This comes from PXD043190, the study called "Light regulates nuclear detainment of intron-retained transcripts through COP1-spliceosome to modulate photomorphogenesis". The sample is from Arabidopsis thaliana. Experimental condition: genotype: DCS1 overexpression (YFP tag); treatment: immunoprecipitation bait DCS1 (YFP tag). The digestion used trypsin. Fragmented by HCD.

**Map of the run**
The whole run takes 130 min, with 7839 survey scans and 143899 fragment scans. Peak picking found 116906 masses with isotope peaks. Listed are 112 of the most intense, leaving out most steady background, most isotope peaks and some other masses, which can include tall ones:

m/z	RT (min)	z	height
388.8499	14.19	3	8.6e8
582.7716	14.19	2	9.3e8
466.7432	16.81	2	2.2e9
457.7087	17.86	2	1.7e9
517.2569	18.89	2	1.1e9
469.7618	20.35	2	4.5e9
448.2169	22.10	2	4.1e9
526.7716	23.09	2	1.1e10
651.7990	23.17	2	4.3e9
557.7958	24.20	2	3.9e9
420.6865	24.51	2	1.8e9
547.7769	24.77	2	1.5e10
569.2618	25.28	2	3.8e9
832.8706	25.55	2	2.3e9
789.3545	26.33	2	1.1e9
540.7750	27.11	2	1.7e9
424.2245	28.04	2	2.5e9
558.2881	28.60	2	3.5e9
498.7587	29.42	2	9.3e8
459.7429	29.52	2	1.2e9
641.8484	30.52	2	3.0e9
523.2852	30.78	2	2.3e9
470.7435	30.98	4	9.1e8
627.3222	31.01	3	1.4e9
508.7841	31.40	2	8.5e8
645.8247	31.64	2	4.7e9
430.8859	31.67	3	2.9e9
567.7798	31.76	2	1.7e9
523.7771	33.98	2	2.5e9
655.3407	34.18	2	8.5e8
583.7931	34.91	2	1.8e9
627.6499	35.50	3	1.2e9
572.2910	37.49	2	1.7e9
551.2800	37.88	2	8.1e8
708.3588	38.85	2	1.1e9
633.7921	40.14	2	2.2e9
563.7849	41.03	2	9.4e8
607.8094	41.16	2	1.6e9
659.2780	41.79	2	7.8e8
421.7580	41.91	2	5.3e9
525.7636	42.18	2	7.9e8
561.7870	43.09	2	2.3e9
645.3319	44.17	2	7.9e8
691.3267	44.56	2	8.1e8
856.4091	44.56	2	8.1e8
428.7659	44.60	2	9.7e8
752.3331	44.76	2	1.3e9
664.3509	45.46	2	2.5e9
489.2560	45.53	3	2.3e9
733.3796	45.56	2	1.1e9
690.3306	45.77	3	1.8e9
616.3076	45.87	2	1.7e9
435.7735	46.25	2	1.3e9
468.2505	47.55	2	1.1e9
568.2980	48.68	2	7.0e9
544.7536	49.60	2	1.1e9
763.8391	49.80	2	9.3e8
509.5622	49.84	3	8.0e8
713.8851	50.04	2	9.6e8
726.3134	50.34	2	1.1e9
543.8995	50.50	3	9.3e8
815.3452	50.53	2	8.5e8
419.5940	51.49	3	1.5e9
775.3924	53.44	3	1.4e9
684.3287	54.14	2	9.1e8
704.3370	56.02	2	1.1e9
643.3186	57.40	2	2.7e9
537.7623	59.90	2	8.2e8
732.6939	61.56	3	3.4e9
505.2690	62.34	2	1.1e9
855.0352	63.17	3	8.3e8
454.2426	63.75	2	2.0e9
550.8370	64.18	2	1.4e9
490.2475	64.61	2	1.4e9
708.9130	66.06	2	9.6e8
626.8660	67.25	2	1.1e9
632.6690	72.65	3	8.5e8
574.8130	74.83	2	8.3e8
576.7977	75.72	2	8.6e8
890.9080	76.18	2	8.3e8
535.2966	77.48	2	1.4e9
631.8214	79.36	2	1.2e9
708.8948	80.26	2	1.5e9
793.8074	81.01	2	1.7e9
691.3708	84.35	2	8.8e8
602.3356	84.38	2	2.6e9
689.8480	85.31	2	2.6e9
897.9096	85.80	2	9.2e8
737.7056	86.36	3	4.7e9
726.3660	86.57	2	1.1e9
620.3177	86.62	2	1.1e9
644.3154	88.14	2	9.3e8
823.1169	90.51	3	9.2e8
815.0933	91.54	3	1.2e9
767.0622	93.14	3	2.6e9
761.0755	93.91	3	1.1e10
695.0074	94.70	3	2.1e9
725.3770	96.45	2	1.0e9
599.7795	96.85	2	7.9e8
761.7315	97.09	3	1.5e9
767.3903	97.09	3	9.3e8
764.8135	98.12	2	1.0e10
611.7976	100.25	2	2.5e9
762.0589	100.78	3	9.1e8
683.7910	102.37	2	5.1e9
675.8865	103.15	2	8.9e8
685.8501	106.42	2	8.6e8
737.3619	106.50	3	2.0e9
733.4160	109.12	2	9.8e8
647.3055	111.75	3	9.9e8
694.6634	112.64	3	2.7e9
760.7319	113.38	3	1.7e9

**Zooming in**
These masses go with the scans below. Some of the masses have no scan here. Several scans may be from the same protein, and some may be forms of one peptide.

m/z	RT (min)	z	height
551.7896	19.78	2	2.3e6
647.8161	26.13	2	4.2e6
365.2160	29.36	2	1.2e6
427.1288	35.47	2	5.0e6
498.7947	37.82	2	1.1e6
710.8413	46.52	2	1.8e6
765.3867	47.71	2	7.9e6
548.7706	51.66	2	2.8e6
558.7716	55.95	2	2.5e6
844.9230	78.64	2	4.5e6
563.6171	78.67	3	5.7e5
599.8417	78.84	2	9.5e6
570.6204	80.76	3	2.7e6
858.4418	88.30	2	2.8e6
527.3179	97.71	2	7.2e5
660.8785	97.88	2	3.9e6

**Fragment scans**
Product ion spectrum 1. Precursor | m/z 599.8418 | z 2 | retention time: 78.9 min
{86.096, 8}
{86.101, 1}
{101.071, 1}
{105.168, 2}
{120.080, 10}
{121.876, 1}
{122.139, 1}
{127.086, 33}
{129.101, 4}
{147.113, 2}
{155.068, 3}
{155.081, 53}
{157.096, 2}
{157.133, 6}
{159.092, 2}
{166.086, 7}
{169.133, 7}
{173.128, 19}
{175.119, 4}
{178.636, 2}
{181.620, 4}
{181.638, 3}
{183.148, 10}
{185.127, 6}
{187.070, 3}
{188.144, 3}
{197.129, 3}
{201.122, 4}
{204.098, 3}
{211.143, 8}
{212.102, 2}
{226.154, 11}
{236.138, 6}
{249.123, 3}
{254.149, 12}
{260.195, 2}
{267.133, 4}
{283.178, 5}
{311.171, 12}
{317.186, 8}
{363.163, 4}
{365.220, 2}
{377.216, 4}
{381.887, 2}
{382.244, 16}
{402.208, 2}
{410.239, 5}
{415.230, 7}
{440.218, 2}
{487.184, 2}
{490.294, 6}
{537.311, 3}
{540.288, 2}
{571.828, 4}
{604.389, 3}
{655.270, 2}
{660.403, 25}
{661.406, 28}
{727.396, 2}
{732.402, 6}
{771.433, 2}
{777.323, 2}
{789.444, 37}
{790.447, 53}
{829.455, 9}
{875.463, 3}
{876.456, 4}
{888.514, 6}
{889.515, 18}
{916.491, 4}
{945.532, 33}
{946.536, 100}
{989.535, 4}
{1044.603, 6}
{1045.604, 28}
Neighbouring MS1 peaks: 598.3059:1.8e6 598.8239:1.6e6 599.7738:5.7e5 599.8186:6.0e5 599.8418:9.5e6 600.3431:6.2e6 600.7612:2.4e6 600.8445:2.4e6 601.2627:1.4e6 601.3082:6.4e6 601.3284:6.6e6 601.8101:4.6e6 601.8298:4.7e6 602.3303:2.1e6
Suggested sequence: GPVGVEGLLTTR 99%
Fragment annotation:
b2	155.081
y7	789.444
a2	127.086
y9	945.532
y6	660.403
a5	382.244
b3	254.149
b4	311.171
a3	226.154
immonium L/I	86.096
y8	888.514
b3-H2O	236.138
y4	490.294
y10	1044.603
a4	283.178
b5	410.239
y1	175.119
y3	377.216
y7-H2O	771.433

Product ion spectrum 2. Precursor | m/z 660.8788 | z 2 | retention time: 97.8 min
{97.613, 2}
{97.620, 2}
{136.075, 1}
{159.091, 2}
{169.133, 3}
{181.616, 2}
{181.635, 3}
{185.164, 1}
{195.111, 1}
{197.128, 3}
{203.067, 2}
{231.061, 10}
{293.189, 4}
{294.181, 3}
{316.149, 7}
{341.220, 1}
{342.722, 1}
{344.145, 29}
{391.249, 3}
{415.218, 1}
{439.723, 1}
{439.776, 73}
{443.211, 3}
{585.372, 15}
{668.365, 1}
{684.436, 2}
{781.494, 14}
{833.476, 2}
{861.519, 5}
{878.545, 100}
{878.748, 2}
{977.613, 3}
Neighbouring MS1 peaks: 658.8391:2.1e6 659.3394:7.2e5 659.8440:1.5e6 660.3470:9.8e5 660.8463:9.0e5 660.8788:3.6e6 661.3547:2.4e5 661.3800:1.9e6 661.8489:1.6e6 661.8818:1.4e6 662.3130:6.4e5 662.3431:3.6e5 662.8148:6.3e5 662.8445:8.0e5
Suggested sequence: DDLVPPVPVLTR 99%
Fragment annotation:
y8	878.545
y8++	439.776
b3	344.145
y5	585.372
y7	781.494
b2	231.061
a3	316.149
y8-NH3	861.519
internal VPP	294.181
internal VP	197.128
internal VP-CO	169.133
y7++	391.249
y9	977.613
b4	443.211
y6	684.436
a2	203.067
internal PP	195.111
y6++	342.722
a4	415.218

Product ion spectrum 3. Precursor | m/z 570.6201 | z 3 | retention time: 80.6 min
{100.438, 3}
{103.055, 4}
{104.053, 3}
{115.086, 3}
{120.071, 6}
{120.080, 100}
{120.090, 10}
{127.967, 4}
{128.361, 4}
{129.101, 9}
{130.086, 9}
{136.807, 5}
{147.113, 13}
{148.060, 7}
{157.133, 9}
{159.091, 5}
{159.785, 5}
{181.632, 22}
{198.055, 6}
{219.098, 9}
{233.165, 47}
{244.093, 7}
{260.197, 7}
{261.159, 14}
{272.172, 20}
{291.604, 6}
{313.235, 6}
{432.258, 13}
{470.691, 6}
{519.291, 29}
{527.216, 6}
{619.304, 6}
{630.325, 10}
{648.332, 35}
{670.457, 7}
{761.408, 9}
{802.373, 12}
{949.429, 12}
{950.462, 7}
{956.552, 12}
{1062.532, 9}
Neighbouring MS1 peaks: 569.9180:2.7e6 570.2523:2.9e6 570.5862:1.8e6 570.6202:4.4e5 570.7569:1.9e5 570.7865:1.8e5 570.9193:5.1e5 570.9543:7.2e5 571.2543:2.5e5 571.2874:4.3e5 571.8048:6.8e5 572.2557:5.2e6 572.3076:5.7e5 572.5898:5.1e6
Suggested sequence: KFPNEDAFLESGLSR 90%
Fragment annotation:
immonium F	120.080
internal FL-CO	233.165
y6	648.332
y5	519.291
internal FL	261.159
y4	432.258
b8	949.429
b7	802.373
y6-H2O	630.325
b9	1062.532
y7	761.408
internal NE	244.093

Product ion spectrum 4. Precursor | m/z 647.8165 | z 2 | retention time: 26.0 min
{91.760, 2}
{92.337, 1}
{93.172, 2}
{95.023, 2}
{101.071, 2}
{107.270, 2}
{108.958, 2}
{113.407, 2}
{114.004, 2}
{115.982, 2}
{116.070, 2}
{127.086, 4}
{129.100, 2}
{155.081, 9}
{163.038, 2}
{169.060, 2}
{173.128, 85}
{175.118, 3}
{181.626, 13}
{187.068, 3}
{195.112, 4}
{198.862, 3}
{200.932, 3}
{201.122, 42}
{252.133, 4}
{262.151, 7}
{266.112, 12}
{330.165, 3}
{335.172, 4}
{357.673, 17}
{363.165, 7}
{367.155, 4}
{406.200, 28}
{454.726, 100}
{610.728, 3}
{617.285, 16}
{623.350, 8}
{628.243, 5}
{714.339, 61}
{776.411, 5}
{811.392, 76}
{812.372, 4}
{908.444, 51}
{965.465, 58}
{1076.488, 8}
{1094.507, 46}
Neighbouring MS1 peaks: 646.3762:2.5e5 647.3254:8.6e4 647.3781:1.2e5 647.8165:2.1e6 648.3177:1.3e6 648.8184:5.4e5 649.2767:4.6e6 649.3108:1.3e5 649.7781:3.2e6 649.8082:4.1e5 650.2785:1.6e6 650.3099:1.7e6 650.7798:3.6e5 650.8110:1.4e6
Suggested sequence: TVEGPPPPEESR 99%
Fragment annotation:
y8++	454.726
a2	173.128
y7	811.392
y6	714.339
y9	965.465
y8	908.444
y10	1094.507
b2	201.122
y7++	406.200
y6++	357.673
y5	617.285
internal GP	155.081
y10-H2O	1076.488
y2	262.151
internal PP	195.112
internal GPP	252.133
internal GP-CO	127.086
b3	330.165
y1	175.118

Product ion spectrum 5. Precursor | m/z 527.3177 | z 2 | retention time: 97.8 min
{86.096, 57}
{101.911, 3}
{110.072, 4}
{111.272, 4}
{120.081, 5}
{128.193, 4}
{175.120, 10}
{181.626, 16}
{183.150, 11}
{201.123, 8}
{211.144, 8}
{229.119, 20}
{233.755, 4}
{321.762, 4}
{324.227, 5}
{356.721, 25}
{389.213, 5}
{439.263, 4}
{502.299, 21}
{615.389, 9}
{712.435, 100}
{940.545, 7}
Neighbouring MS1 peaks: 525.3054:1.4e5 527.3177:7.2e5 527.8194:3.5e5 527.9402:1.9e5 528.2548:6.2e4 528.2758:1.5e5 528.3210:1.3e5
Suggested sequence: LDIPILVDR 99%
Fragment annotation:
y6	712.435
immonium L/I	86.096
y6++	356.721
y4	502.299
b2	229.119
internal IP-CO	183.150
y1	175.120
y5	615.389
internal IP	211.144
a2	201.123
y8	940.545
y3	389.213
internal IPI	324.227
b4	439.263

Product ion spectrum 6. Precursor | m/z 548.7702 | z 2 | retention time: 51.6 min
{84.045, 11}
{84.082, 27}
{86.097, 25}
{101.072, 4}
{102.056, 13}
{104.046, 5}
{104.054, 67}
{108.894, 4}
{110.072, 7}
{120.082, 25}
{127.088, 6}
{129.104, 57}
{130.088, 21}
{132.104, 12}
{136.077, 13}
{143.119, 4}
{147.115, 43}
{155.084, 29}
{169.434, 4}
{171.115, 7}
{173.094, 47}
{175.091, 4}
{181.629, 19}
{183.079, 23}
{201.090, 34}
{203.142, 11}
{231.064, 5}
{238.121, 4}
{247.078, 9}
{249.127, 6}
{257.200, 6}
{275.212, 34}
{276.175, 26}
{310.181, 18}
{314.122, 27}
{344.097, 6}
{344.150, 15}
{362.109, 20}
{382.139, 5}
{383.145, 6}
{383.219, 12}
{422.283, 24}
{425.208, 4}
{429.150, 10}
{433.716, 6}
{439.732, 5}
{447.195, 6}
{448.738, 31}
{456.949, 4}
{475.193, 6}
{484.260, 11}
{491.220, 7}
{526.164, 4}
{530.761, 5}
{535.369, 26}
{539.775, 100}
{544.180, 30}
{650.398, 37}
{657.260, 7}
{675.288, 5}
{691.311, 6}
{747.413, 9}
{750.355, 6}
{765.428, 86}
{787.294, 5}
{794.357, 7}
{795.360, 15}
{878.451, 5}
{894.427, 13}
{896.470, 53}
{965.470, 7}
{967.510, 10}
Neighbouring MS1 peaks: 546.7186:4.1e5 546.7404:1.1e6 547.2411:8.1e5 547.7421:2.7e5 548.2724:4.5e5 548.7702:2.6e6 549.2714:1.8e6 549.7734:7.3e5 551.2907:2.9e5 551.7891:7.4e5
Suggested sequence: EAMDDLFKK 99%
Fragment annotation:
prec-H2O++	539.775
y6	765.428
immonium M	104.054
y1-H2O	129.104
y7	896.470
a2	173.094
y1	147.115
y5	650.398
b2	201.090
y2	275.212
y7++	448.738
b5-H2O	544.180
b3-H2O	314.122
immonium K-NH3	84.082
y4	535.369
internal FK	276.175
immonium F	120.082
immonium L/I	86.097
y3	422.283
b2-H2O	183.079
y1-NH3	130.088
internal MDD	362.109
internal DDL	344.150
a1	102.056
y6++	383.219
y8++	484.260
immonium E-H2O	84.045
y8	967.510
b4-H2O	429.150
internal MD	247.078
y6-H2O	747.413
internal DDLF	491.220
b6-H2O	657.260
internal MDDL	475.193
y2-H2O	257.200
y7-H2O++	439.732
y7-H2O	878.451
internal DD	231.064

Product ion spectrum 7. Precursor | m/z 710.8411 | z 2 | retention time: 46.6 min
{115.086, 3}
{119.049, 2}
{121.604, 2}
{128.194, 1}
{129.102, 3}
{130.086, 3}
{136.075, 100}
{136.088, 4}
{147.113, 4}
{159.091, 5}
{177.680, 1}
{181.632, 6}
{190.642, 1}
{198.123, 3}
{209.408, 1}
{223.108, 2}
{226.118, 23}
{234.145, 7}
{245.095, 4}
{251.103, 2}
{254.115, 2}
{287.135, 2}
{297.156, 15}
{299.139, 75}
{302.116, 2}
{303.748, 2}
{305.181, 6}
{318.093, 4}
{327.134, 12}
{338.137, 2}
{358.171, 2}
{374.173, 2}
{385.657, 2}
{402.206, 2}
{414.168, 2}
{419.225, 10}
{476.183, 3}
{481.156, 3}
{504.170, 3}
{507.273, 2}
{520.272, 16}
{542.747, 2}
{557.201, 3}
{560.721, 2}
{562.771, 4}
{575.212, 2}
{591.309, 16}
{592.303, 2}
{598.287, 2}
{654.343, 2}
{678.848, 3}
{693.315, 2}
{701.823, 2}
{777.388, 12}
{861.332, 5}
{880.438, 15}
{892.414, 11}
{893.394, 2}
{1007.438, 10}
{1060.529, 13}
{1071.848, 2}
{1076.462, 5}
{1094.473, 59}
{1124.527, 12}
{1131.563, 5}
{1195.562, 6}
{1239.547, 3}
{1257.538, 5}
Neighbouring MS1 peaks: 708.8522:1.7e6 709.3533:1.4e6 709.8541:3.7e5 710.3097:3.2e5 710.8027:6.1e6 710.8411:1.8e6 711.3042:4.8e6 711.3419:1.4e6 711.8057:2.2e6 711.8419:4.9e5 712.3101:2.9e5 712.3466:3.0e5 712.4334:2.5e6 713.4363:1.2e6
Suggested sequence: PQAPM(ox)PEFSSSVK 99%
Fragment annotation:
b2	226.118
b3	297.156
y8	880.438
y10-CH4SO	1060.529
y10	1124.527
y11	1195.562
y11-CH4SO	1131.563
b12-NH3	1257.538
y10++	562.771
y1	147.113
a2	198.123
y1-NH3	130.086
y1-H2O	129.102
y11++	598.287
y6	654.343
y5	507.273
Another precursor seems to contribute: YYSDDWATNASK, 2+, precursor 710.80. Ions: y2 234.145, y3 305.181, b2 327.134, b3 414.168, y4 419.225, y5 520.272, y6 591.309, y7 777.388, y8 892.414, y9 1007.438, y10 1094.473

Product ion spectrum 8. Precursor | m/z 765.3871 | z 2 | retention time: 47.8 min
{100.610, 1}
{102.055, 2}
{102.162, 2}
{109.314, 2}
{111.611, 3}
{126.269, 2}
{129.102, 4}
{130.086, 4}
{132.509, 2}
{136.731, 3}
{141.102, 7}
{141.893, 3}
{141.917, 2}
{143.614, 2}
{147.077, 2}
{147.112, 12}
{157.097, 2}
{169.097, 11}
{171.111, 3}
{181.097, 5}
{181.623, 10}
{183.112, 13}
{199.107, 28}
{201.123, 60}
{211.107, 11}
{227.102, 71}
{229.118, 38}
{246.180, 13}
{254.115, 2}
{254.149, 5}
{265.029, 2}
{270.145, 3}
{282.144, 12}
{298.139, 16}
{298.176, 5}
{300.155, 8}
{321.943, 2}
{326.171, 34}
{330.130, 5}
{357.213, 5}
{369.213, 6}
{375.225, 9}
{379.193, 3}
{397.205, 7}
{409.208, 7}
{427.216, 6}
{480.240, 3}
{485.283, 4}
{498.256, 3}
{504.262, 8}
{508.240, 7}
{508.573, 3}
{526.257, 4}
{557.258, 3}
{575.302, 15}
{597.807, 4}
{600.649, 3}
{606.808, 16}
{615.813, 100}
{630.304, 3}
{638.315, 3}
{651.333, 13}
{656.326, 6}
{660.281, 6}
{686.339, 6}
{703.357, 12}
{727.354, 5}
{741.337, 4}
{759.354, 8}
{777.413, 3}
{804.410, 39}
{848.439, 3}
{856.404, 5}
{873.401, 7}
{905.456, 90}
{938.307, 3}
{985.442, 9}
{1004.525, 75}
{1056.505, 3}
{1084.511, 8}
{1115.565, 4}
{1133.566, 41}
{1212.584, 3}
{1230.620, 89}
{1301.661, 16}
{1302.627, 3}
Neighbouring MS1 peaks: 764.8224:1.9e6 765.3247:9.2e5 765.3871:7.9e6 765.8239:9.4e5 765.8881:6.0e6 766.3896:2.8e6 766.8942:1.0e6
Suggested sequence: EVAPEVTTQAEEVK 99%
Fragment annotation:
y11++	615.813
y8	905.456
y11	1230.620
y9	1004.525
internal PE	227.102
a2	201.123
y10	1133.566
y7	804.410
b2	229.118
internal PEV	326.171
internal PE-CO	199.107
y11-H2O++	606.808
y12	1301.661
internal APE	298.139
y5	575.302
y2	246.180
y12++	651.333
y1	147.112
b3-H2O	282.144
y6	703.357
b2-H2O	211.107
internal AP	169.097
y3	375.225
b3	300.155
y4	504.262
b5-H2O	508.240
b4	397.205
internal AP-CO	141.102
a4	369.213
y6-NH3	686.339
internal PEVT	427.216
internal PEVTTQ	656.326
internal AEE	330.130
y3-H2O	357.213
y10-H2O	1115.565
y1-NH3	130.086
y1-H2O	129.102
b4-H2O	379.193
internal VA	171.111
a1	102.055

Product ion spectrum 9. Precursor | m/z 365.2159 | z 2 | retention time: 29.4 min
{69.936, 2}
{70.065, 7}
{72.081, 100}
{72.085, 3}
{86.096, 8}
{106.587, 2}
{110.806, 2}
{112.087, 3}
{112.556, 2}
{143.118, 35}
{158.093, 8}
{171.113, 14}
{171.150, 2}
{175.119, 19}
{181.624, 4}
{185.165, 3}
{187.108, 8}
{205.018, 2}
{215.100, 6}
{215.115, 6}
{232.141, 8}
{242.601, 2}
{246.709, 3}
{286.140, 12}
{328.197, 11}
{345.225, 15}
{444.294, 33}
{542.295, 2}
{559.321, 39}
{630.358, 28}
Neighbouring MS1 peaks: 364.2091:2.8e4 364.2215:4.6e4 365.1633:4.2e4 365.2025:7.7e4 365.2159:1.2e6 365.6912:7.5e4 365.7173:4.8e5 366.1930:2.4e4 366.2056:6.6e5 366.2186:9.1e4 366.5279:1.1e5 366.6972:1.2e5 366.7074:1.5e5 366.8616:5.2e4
Suggested sequence: VADVLGR 99%
Fragment annotation:
immonium V	72.081
y5	559.321
a2	143.118
y4	444.294
y6	630.358
y1	175.119
y3	345.225
b2	171.113
b3	286.140
y3-NH3	328.197
y1-NH3	158.093
y2	232.141
immonium L/I	86.096
y2-NH3	215.115
immonium R-NH3	112.087
y5-NH3	542.295

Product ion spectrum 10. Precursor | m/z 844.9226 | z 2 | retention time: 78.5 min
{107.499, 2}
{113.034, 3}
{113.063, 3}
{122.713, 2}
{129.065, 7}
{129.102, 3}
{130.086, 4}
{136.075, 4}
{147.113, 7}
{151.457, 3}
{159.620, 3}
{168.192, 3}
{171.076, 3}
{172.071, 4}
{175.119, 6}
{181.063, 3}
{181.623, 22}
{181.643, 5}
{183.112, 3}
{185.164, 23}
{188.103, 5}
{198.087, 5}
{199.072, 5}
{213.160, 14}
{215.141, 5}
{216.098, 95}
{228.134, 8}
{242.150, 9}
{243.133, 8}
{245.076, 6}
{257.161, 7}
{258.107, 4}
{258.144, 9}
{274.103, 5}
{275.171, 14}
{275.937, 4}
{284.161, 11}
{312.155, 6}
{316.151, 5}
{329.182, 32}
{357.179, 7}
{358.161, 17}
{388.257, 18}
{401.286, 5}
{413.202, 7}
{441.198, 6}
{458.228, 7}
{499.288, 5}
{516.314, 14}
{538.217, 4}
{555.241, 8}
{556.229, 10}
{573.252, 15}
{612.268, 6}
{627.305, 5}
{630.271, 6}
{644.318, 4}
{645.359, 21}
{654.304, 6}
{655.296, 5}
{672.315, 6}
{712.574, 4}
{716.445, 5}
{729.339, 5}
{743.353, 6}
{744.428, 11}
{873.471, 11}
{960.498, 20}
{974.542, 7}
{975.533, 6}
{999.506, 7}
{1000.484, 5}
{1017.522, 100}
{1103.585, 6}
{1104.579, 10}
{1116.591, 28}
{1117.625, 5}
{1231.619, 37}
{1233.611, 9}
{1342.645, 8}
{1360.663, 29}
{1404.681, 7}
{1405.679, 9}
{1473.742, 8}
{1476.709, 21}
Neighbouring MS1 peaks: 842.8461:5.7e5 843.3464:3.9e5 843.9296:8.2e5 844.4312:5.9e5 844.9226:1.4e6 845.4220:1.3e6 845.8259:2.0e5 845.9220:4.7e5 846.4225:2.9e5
Suggested sequence: TNLEDVGSEVEQIQK 99%
Fragment annotation:
y9	1017.522
b2	216.098
y11	1231.619
b3	329.182
y12	1360.663
y10	1116.591
y5	645.359
y8	960.498
y3	388.257
internal LED	358.161
b5	573.252
y2	275.171
y4	516.314
y6	744.428
y7	873.471
b5-NH3	556.229
y2-NH3	258.144
internal QI	242.150
internal LE	243.133
y13	1473.742
internal NL	228.134
b5-H2O	555.241
y12-H2O	1342.645
y9-H2O	999.506
internal NLE	357.179
y2-H2O	257.161
b4	458.228
y1	147.113
internal ED	245.076
b4-NH3	441.198
b6-H2O	654.304
b3-NH3	312.155
b6	672.315
b2-H2O	198.087
b2-NH3	199.072
a2	188.103
y9-NH3	1000.484
internal SEV	316.151
b6-NH3	655.296
internal LE-CO	215.141
b7	729.339
y4-NH3	499.288
internal GSE	274.103
internal EQ	258.107
y1-NH3	130.086
y1-H2O	129.102

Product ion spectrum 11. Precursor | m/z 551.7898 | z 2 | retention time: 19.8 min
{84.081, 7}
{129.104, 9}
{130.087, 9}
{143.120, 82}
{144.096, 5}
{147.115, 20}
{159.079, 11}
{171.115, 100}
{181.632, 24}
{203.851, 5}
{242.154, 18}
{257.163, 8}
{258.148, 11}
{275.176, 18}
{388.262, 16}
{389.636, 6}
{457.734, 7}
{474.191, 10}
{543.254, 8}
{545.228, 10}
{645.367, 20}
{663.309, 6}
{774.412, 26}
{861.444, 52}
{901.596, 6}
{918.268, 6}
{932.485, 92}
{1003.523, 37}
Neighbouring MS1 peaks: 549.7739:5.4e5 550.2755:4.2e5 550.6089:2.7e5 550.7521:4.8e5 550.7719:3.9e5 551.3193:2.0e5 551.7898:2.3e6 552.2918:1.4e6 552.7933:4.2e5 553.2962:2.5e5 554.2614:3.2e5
Suggested sequence: VAASEEQIQK 99%
Fragment annotation:
b2	171.115
y8	932.485
a2	143.120
y7	861.444
y9	1003.523
y6	774.412
y1	147.115
y5	645.367
y2	275.176
b3	242.154
y3	388.262
y2-NH3	258.148
internal AS	159.079
internal SEEQ	474.191
y1-H2O	129.104
y1-NH3	130.087
y2-H2O	257.163
immonium K-NH3	84.081

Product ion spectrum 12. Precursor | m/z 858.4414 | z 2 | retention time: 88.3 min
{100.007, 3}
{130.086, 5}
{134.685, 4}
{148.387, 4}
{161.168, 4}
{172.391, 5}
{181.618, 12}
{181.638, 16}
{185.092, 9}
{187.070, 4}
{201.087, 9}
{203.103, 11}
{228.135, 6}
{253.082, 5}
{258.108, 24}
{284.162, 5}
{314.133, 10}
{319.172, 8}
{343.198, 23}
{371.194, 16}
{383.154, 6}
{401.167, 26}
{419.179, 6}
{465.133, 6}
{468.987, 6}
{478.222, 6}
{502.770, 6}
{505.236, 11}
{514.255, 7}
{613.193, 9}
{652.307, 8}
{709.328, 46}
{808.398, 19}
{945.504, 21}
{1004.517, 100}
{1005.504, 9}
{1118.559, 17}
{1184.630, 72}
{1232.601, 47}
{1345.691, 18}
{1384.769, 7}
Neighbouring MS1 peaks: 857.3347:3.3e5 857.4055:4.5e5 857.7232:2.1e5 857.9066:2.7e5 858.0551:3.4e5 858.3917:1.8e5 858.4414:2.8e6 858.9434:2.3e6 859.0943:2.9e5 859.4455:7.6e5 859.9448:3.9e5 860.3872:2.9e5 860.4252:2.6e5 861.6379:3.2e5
Suggested sequence: AEGLINNPVVGFGESGR 99%
Fragment annotation:
y10	1004.517
y12	1232.601
y7	709.328
b3	258.108
a4	343.198
y8	808.398
y13	1345.691
y11	1118.559
b4	371.194
y5	505.236
b2	201.087
y3	319.172
y6	652.307
y10++	502.770
internal IN	228.135
internal EG	187.070

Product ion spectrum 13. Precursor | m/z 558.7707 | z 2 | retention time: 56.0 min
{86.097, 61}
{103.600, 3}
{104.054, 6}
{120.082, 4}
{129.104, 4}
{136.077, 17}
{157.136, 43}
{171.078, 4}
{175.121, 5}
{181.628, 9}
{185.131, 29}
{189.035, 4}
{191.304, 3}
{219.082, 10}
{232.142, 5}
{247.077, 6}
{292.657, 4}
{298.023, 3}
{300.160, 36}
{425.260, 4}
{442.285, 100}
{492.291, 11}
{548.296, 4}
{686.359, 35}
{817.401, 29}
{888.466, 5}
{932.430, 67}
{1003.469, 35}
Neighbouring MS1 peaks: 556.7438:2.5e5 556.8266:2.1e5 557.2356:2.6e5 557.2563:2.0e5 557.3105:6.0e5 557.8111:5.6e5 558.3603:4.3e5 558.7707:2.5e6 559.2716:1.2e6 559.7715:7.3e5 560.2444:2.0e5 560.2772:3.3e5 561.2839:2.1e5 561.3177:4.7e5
Suggested sequence: LADMEDPIGR 99%
Fragment annotation:
y4	442.285
y8	932.430
immonium L/I	86.097
a2	157.136
b3	300.160
y6	686.359
y9	1003.469
y7	817.401
b2	185.131
internal DM-CO	219.082
immonium M	104.054
internal DM	247.077
y2	232.142
y1	175.121
y4-NH3	425.260

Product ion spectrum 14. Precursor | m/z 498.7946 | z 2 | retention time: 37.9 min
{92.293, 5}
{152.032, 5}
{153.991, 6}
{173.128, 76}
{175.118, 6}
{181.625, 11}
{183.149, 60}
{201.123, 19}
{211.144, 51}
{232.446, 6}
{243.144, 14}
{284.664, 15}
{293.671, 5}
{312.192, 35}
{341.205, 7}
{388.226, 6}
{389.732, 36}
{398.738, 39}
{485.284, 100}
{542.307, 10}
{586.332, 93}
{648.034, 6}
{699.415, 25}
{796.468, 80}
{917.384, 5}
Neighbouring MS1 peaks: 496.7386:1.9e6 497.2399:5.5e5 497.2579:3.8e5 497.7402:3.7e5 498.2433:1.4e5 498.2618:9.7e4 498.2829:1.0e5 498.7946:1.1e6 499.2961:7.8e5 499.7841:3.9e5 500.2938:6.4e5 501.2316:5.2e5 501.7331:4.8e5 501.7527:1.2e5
Suggested sequence: TVPLTPAAAR 99%
Fragment annotation:
y5	485.284
y6	586.332
y8	796.468
a2	173.128
internal PL-CO	183.149
internal PL	211.144
y8++	398.738
y8-H2O++	389.732
internal PLT	312.192
y7	699.415
b2	201.123
y6-H2O++	284.664
y5++	243.144
y7-H2O++	341.205
y1	175.118
y6++	293.671

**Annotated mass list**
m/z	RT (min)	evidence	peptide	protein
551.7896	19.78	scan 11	VAASEEQIQK	RBL15
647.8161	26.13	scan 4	TVEGPPPPEESR	Small nuclear ribonucleoprotein-associated protein (A0A384KCA8)
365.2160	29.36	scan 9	VADVLGR	ERD6
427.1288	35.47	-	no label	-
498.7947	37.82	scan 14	TVPLTPAAAR	SDH
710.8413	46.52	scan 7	PQAPM(ox)PEFSSSVK	CUT1
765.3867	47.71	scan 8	EVAPEVTTQAEEVK	alcohol dehydrogenase (A0A7G2DSL7)
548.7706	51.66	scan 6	EAMDDLFKK	CUT1
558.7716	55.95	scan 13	LADMEDPIGR	P5CSA
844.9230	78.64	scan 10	TNLEDVGSEVEQIQK	SDH
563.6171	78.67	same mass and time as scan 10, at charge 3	TNLEDVGSEVEQIQK	SDH
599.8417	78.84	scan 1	GPVGVEGLLTTR	P5CSA (or a close relative)
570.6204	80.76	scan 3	KFPNEDAFLESGLSR	ERD6
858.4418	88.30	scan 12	AEGLINNPVVGFGESGR	PATROL1
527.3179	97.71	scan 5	LDIPILVDR	alcohol dehydrogenase (A0A7G2DSL7)
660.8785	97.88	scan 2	DDLVPPVPVLTR	PATROL1

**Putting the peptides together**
- Scans 1 and 13: 2 peptides of Delta-1-pyrroline-5-carboxylate synthase A (P5CSA, P54887). These scans cover residues 376-385 and 679-690 of its 717 residues. 1 of the peptides could also come from a close relative.
- Scans 2 and 12: 2 peptides of Protein unc-13 homolog (PATROL1, Q8RX56). These scans cover residues 327-343 and 798-809 of its 1101 residues.
- Scans 3 and 9: 2 peptides of Sugar transporter ERD6 (ERD6, O04036). These scans cover residues 22-36 and 118-124 of its 496 residues.
- Scans 5 and 8: 2 peptides of alcohol dehydrogenase (AT9943_LOCUS1960, A0A7G2DSL7). These scans cover residues 336-344 and 440-453 of its 596 residues.
- Scans 6 and 7: 2 peptides of 3-ketoacyl-CoA synthase 6 (CUT1, Q9XF43). These scans cover residues 2-14 and 169-177 of its 497 residues.
- Scans 10 and 14: 2 peptides of Sorbitol dehydrogenase (SDH, Q9FJ95). These scans cover residues 235-249 and 292-301 of its 364 residues.